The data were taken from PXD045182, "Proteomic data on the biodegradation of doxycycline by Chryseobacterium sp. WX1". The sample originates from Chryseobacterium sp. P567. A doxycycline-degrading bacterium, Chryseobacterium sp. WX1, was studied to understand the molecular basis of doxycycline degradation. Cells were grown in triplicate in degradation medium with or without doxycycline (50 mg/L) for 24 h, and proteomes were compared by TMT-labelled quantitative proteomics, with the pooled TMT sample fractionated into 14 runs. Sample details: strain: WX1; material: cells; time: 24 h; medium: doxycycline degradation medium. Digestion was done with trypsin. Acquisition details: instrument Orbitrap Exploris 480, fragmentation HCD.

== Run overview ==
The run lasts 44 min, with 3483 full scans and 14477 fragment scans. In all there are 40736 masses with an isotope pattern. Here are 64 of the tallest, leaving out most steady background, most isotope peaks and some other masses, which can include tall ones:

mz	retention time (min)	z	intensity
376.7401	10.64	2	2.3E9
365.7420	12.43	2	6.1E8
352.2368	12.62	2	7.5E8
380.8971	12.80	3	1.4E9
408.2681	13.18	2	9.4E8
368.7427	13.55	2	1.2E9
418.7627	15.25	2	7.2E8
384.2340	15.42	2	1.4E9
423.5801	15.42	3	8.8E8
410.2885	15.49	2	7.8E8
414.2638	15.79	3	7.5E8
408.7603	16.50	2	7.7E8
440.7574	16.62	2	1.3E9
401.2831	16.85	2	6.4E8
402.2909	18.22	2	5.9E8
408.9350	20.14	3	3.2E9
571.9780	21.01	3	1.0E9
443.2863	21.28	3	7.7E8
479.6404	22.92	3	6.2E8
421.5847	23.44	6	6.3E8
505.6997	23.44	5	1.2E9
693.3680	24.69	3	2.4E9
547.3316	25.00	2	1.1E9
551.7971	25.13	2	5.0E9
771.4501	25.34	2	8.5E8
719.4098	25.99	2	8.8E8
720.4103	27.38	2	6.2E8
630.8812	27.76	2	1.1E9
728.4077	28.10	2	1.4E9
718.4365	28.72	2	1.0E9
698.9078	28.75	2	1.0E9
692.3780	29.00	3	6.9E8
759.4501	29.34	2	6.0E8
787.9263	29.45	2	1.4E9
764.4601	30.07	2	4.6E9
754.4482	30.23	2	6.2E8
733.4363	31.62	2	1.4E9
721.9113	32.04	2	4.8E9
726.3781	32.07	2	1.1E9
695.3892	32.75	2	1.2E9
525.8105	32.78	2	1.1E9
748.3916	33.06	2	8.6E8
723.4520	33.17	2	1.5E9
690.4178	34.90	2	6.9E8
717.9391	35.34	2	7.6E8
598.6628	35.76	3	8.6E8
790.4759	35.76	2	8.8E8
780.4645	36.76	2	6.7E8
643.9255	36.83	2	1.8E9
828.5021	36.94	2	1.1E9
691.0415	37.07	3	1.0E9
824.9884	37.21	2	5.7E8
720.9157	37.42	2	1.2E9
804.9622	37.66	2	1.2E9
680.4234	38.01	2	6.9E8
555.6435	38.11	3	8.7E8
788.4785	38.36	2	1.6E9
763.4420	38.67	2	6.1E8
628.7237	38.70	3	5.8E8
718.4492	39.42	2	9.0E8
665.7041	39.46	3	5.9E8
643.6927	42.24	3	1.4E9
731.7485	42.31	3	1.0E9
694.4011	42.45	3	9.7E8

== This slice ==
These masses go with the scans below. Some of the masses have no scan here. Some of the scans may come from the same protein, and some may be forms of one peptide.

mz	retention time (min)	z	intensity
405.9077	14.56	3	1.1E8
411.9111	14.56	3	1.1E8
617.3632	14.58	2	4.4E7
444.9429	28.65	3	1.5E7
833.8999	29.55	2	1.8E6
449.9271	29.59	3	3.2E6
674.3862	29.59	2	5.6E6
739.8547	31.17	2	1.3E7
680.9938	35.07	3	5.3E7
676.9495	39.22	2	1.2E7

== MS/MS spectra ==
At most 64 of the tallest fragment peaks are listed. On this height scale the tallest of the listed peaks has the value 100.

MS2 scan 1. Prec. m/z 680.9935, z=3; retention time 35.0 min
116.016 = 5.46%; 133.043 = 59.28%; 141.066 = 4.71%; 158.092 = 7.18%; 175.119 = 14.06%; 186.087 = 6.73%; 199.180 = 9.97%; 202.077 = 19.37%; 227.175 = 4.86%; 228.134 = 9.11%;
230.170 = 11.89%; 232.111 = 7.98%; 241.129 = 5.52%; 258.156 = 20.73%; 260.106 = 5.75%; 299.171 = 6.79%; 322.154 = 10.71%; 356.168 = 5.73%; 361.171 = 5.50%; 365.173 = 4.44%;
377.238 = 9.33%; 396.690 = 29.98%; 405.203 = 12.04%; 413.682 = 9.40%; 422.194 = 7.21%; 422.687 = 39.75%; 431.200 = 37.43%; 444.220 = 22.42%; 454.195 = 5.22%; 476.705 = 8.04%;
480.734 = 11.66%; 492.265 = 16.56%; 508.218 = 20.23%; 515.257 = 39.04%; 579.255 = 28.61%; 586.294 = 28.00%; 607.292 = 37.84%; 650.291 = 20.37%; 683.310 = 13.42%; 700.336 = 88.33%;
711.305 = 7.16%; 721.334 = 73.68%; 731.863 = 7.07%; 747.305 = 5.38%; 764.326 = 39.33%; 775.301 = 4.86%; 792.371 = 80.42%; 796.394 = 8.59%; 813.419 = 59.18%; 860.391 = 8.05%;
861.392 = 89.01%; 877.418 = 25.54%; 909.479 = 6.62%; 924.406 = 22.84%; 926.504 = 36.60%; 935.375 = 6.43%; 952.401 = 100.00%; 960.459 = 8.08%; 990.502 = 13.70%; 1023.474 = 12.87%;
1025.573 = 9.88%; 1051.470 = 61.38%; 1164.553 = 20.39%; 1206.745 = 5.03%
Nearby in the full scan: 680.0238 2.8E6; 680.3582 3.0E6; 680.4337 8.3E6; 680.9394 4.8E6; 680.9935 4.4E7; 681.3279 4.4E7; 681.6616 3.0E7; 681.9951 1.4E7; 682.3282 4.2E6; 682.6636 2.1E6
Candidate peptides:
1. (+229.16)-FDDNAC(+57.02)VLLNAAGEM(+15.99)R: 0.99
Assigned peaks: {"y1": 175.12, "y2": 322.15, "y4": 508.22, "y5": 579.26, "y6": 650.29, "y8": 877.42, "y9": 990.50, "b1": 377.24, "b2": 492.27, "b3": 607.29, "b4": 721.33, "b5": 792.37, "b6": 952.40, "b7": 1051.47, "b8": 1164.55, "y1-NH3": 158.09, "y2-CH4SO": 258.16, "y4-CH4SO": 444.22, "y5-CH4SO": 515.26, "y6-CH4SO": 586.29, "y7-CH4SO": 700.34, "y7-NH3": 747.31, "y8-CH4SO": 813.42, "y8-NH3": 860.39, "y9-CH4SO": 926.50, "y10-CH4SO": 1025.57, "b6-NH3": 935.38, "a6": 924.41, "a7": 1023.47, "internal-NA": 186.09, "internal-LL-CO": 199.18, "internal-LL": 227.18, "internal-LN": 228.13, "internal-C(+57.02)V-CO": 232.11, "internal-C(+57.02)V": 260.11, "internal-LNA": 299.17, "immonium C(cam)": 133.04, "tag ion": 230.17}

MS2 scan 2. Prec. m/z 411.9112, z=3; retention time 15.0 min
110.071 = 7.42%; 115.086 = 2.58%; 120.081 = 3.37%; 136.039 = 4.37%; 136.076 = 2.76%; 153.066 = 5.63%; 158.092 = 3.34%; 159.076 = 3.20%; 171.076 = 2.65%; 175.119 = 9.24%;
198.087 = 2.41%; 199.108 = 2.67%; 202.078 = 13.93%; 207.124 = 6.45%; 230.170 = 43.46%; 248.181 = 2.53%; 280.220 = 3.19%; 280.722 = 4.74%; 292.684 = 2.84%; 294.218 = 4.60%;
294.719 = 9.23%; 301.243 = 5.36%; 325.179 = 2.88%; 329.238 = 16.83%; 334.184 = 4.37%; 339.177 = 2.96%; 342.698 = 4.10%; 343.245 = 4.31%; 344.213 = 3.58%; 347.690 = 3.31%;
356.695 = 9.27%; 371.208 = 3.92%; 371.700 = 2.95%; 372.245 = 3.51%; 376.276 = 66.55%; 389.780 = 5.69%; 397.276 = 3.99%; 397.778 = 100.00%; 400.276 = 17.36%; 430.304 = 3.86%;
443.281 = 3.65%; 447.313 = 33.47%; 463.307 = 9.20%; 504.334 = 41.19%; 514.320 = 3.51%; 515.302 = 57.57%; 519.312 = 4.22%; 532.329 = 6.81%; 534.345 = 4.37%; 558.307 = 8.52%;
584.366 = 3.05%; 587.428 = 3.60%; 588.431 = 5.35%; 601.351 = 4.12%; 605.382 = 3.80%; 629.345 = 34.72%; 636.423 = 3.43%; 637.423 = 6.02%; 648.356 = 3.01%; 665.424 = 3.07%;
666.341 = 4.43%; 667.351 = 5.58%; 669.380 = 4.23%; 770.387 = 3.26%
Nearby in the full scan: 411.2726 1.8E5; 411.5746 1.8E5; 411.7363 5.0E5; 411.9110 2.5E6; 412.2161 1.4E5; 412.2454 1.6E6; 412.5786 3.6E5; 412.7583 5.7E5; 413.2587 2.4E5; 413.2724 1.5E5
Candidate peptides:
1. (+229.16)-VADNTGAK(+229.16): 0.99
Assigned peaks: {"y1": 376.28, "y2": 447.31, "y3": 504.33, "y4": 605.38, "b1": 329.24, "b2": 400.28, "b3": 515.30, "b4": 629.35, "b6-NH3": 770.39, "a1": 301.24, "a4": 601.35, "internal-TG": 159.08, "tag ion": 230.17}

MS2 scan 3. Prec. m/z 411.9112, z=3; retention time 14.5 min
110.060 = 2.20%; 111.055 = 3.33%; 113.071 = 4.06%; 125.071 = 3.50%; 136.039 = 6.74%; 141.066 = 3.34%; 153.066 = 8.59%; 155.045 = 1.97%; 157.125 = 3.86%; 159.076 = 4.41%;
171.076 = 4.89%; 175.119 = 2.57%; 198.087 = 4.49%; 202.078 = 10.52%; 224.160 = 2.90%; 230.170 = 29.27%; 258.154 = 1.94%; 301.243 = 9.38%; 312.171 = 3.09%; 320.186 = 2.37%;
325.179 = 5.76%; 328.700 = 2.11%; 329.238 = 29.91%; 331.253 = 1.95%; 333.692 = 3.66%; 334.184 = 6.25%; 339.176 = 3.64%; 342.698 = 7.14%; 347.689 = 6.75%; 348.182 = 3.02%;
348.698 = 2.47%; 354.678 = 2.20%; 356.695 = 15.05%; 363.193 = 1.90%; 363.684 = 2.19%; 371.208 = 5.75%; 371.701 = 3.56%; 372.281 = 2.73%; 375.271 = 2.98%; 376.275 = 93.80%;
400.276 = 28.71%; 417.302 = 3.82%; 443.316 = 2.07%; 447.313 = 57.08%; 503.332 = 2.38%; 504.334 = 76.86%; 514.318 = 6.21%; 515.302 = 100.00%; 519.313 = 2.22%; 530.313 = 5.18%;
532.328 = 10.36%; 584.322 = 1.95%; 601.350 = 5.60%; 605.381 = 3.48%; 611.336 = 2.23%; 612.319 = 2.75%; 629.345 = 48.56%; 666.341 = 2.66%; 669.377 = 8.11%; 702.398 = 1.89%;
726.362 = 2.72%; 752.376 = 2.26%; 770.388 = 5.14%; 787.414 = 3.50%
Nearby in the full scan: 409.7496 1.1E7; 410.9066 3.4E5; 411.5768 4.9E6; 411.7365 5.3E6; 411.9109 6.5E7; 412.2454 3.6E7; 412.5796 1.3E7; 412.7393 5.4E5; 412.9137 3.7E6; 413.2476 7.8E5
The same precursor as scan 2. Shared peaks include scan 2's b1, b2, b3, b4, y1, y2, y3 and y4.
Candidate peptides:
1. (+229.16)-VADNTGAK(+229.16): 0.99
Assigned peaks: {"y1": 376.28, "y2": 447.31, "y2++": 224.16, "y3": 504.33, "y4": 605.38, "b1": 329.24, "b2": 400.28, "b3": 515.30, "b4": 629.35, "b6": 787.41, "y5-NH3": 702.40, "b4-H2O": 611.34, "b4-NH3": 612.32, "b6-NH3": 770.39, "a1": 301.24, "a2": 372.28, "a4": 601.35, "internal-TG-H2O": 141.07, "internal-TG": 159.08, "tag ion": 230.17}

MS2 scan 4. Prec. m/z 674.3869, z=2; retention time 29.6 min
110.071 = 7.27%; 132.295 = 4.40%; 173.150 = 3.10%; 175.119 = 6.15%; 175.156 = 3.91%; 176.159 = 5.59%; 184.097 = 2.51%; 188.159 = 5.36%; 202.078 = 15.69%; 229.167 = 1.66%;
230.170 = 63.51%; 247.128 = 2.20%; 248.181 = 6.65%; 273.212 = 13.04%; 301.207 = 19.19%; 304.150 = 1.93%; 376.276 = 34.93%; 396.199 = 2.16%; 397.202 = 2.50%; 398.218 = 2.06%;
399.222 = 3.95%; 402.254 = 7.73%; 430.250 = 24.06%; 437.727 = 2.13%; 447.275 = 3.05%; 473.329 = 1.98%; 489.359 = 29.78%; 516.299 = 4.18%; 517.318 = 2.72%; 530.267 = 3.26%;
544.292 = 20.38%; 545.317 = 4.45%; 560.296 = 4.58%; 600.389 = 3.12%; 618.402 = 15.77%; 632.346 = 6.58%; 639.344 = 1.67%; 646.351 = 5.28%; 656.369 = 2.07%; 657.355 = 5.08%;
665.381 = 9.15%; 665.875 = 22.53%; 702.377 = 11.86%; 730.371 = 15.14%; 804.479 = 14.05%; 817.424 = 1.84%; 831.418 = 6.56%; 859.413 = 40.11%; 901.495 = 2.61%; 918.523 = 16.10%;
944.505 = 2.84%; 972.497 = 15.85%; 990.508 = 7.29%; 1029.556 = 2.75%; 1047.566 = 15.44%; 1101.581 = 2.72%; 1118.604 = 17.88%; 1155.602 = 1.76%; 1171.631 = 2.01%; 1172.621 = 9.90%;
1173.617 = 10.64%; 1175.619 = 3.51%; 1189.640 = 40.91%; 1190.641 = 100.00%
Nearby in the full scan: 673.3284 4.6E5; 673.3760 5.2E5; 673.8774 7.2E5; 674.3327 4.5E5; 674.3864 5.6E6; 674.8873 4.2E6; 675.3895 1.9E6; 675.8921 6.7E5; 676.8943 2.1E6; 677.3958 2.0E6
Candidate peptides:
1. (+229.16)-AENWELK(+229.16): 0.99
Assigned peaks: {"y1": 376.28, "y2": 489.36, "y3": 618.40, "y4": 804.48, "y5": 918.52, "y6": 1047.57, "b1": 301.21, "b2": 430.25, "b3": 544.29, "b4": 730.37, "b5": 859.41, "b6": 972.50, "y3-H2O": 600.39, "y5-NH3": 901.50, "y6-H2O": 1029.56, "a1": 273.21, "a2": 402.25, "a3": 516.30, "a4": 702.38, "a5": 831.42, "a6": 944.51, "prec-H2O++": 665.38, "prec-NH3++": 665.88, "tag ion": 230.17}

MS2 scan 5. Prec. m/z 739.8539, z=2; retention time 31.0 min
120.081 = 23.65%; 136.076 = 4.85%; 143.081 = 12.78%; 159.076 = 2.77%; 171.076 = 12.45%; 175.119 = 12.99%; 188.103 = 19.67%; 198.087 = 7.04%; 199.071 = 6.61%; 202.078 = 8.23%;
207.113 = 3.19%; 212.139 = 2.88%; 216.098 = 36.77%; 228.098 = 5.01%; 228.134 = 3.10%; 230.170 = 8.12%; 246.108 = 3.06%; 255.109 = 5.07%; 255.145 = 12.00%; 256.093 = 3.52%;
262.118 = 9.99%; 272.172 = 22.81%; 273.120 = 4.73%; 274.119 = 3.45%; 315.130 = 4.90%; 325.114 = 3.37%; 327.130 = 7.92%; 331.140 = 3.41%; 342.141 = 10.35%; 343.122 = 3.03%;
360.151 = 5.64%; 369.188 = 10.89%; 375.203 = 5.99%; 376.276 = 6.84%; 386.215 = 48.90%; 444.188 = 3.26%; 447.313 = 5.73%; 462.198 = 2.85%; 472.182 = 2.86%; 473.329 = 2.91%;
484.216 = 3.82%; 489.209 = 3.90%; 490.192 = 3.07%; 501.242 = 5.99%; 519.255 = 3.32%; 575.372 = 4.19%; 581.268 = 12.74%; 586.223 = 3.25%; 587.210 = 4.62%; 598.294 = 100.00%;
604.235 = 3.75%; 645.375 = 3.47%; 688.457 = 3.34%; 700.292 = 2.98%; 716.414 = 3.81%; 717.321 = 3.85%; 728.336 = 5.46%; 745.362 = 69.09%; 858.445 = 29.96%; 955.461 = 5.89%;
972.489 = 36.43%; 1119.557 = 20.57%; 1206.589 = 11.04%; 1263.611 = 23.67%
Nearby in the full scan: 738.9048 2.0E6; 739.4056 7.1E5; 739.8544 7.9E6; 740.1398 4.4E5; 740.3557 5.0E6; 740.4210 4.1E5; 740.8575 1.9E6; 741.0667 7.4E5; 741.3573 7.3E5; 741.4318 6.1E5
Candidate peptides:
1. NTGSFNLFPDNPR: 0.99
Assigned peaks: {"y1": 175.12, "y2": 272.17, "y3": 386.22, "y4": 501.24, "y5": 598.29, "y6": 745.36, "y7": 858.45, "y8": 972.49, "y9": 1119.56, "y10": 1206.59, "y11": 1263.61, "b2": 216.10, "b3": 273.12, "b4": 360.15, "y2-NH3": 255.15, "y3-NH3": 369.19, "y4-NH3": 484.22, "y5-NH3": 581.27, "y6-NH3": 728.34, "y8-NH3": 955.46, "b2-H2O": 198.09, "b2-NH3": 199.07, "b3-H2O": 255.11, "b3-NH3": 256.09, "b4-H2O": 342.14, "b4-NH3": 343.12, "b5-H2O": 489.21, "b5-NH3": 490.19, "b6-NH3": 604.24, "b7-NH3": 717.32, "a2": 188.10, "internal-TG": 159.08, "internal-TGS-H2O": 228.10, "internal-NL": 228.13, "internal-TGS": 246.11, "internal-FN": 262.12, "internal-PDN": 327.13, "internal-FNL": 375.20, "immonium F": 120.08}

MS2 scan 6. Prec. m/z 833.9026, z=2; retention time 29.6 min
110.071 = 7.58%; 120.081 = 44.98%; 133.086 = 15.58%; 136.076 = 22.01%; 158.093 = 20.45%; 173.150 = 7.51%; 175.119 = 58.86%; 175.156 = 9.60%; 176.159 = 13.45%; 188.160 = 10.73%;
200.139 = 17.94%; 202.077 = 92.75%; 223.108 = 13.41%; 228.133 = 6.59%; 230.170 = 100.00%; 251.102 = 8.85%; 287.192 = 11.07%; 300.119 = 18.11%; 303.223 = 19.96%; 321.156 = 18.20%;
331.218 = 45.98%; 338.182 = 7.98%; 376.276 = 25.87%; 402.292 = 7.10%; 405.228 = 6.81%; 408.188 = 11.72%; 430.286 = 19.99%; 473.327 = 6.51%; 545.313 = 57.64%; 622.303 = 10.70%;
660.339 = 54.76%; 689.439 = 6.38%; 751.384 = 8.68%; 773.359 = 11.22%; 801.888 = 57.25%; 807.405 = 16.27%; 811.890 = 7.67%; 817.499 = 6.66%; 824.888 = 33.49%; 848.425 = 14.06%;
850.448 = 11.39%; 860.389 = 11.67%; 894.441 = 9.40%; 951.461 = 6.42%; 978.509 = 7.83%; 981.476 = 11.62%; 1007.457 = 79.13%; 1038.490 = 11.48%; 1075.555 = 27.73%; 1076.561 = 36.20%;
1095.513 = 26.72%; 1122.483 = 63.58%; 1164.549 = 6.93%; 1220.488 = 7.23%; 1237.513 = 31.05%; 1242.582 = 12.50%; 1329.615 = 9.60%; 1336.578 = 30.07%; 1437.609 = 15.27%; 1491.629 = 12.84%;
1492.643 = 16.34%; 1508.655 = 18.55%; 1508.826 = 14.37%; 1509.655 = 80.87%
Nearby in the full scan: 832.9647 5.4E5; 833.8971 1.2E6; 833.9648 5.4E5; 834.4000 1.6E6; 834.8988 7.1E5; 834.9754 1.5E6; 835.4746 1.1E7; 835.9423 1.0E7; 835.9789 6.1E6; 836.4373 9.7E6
Candidate peptides:
1. (+229.16)-TVN(+0.98)DFSGSGFSYR: 0.99
Assigned peaks: {"y1": 175.12, "y2": 338.18, "y7": 773.36, "y8": 860.39, "y9": 1007.46, "y10": 1122.48, "y11": 1237.51, "y12": 1336.58, "b1": 331.22, "b2": 430.29, "b3": 545.31, "b4": 660.34, "b5": 807.41, "b6": 894.44, "b7": 951.46, "b8": 1038.49, "b9": 1095.51, "b10": 1242.58, "b11": 1329.62, "y1-NH3": 158.09, "y2-NH3": 321.16, "y3-NH3": 408.19, "y11-NH3": 1220.49, "a1": 303.22, "a2": 402.29, "prec-H2O++": 824.89, "internal-SY-CO": 223.11, "internal-SY": 251.10, "immonium F": 120.08, "immonium Y": 136.08, "tag ion": 230.17}

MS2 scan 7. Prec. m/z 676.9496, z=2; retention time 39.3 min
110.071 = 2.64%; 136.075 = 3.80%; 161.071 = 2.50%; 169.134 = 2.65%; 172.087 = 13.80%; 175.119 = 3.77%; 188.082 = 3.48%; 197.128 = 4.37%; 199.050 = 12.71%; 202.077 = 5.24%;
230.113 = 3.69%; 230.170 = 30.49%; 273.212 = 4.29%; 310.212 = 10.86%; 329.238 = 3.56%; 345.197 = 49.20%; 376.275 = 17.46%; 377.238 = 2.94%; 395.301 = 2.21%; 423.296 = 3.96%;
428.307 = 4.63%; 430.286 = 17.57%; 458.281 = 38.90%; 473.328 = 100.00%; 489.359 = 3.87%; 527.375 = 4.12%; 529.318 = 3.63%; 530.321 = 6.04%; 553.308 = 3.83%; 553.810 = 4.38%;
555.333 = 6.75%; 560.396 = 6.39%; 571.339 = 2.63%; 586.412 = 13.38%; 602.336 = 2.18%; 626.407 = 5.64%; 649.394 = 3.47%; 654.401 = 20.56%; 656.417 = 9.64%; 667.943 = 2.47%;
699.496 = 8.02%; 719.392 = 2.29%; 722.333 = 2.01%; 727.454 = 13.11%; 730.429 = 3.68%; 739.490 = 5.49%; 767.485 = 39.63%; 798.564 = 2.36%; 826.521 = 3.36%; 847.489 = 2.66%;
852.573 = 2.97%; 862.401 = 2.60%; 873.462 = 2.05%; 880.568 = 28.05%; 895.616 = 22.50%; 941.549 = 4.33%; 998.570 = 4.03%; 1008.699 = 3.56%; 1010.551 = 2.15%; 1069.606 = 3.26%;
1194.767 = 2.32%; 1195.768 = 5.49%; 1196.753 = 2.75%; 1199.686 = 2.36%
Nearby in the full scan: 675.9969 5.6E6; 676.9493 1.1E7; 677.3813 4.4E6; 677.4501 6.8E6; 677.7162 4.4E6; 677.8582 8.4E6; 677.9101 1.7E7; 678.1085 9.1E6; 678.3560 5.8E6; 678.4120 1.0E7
Candidate peptides:
1. (+229.16)-DLPVLIPK(+229.16): 0.99
Assigned peaks: {"y1": 376.28, "y2": 473.33, "y3": 586.41, "y4": 699.50, "y5": 798.56, "y6": 895.62, "y7": 1008.70, "b1": 345.20, "b2": 458.28, "b3": 555.33, "b4": 654.40, "b5": 767.49, "b6": 880.57, "a2": 430.29, "a4": 626.41, "a5": 739.49, "a6": 852.57, "prec-H2O++": 667.94, "internal-PV-CO": 169.13, "internal-PV": 197.13, "internal-LPV": 310.21, "internal-LPVL": 423.30, "tag ion": 230.17}

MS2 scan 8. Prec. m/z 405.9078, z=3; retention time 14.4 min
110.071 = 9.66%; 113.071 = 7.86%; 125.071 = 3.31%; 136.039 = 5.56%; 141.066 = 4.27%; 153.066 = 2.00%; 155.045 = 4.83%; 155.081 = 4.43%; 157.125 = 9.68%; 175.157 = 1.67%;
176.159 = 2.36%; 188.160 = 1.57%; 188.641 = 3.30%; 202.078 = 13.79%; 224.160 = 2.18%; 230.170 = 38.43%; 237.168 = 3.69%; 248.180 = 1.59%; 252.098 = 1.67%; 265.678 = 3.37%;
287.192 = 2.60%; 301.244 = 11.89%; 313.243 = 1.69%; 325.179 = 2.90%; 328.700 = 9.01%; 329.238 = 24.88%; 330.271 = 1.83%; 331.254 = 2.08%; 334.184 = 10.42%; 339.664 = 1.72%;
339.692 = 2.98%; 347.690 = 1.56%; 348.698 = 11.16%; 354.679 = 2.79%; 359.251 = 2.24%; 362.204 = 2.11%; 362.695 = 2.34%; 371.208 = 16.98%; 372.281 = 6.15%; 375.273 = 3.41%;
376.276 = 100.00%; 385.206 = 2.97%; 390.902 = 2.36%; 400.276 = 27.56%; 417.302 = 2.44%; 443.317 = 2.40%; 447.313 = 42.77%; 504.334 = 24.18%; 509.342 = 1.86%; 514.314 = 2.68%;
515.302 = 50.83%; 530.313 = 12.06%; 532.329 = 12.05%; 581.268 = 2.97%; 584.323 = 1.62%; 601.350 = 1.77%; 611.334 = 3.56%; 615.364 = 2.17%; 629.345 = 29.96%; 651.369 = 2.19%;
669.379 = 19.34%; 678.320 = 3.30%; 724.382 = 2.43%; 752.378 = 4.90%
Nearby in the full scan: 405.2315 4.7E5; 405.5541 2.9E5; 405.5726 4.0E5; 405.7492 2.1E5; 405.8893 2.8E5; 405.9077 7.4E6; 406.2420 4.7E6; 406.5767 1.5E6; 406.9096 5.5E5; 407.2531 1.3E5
Relative to scan 2, the neutral mass is about 18.01 Da lighter. Shared peaks include scan 2's b1, b2, b3, b4, y1, y2 and y3.
Candidate peptides:
1. (+229.16)-VADNT(-18.01)GAK(+229.16): 0.90
Assigned peaks: {"y1": 376.28, "y1++": 188.64, "y2": 447.31, "y2++": 224.16, "y3": 504.33, "b1": 329.24, "b2": 400.28, "b3": 515.30, "b4": 629.35, "y1-NH3": 359.25, "b4-H2O": 611.33, "b6-NH3": 752.38, "a1": 301.24, "a2": 372.28, "a4": 601.35, "internal-T(-18.01)G-CO": 113.07, "internal-T(-18.01)G": 141.07, "tag ion": 230.17}

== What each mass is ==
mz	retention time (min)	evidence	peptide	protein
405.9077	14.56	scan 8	(+229.16)-VADNT(-18.01)GAK(+229.16)	rplN
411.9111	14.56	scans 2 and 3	(+229.16)-VADNTGAK(+229.16)	rplN
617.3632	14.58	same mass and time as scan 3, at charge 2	(+229.16)-VADNTGAK(+229.16)	rplN
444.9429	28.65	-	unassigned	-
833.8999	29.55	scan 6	(+229.16)-TVN(+0.98)DFSGSGFSYR	TonB-dependent receptor (A0A411DM21)
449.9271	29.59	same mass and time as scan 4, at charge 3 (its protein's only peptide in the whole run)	(+229.16)-AENWELK(+229.16)	TetR/AcrR family transcriptional regulator (A0A411DSJ3) (rests on one peptide)
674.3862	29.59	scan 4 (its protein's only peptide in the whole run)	(+229.16)-AENWELK(+229.16)	TetR/AcrR family transcriptional regulator (A0A411DSJ3) (rests on one peptide)
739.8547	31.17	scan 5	NTGSFNLFPDNPR	TonB-dependent receptor (A0A411DM21)
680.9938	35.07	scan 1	(+229.16)-FDDNAC(+57.02)VLLNAAGEM(+15.99)R	rplN
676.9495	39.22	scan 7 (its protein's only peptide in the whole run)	(+229.16)-DLPVLIPK(+229.16)	WG repeat-containing protein (A0AAD1DXP6) (rests on one peptide)

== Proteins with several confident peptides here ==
- Scans 1, 2, 3 and 8: 2 peptides of Large ribosomal subunit protein uL14 (rplN, A0A1Z3W7C2, Chryseobacterium indologenes). These scans cover residues 10-17 and 79-94 of its 122 residues.
- Scans 5 and 6: 2 peptides of TonB-dependent receptor (EU348_09535, A0A411DM21, Chryseobacterium indologenes). These scans cover residues 709-734 of its 860 residues.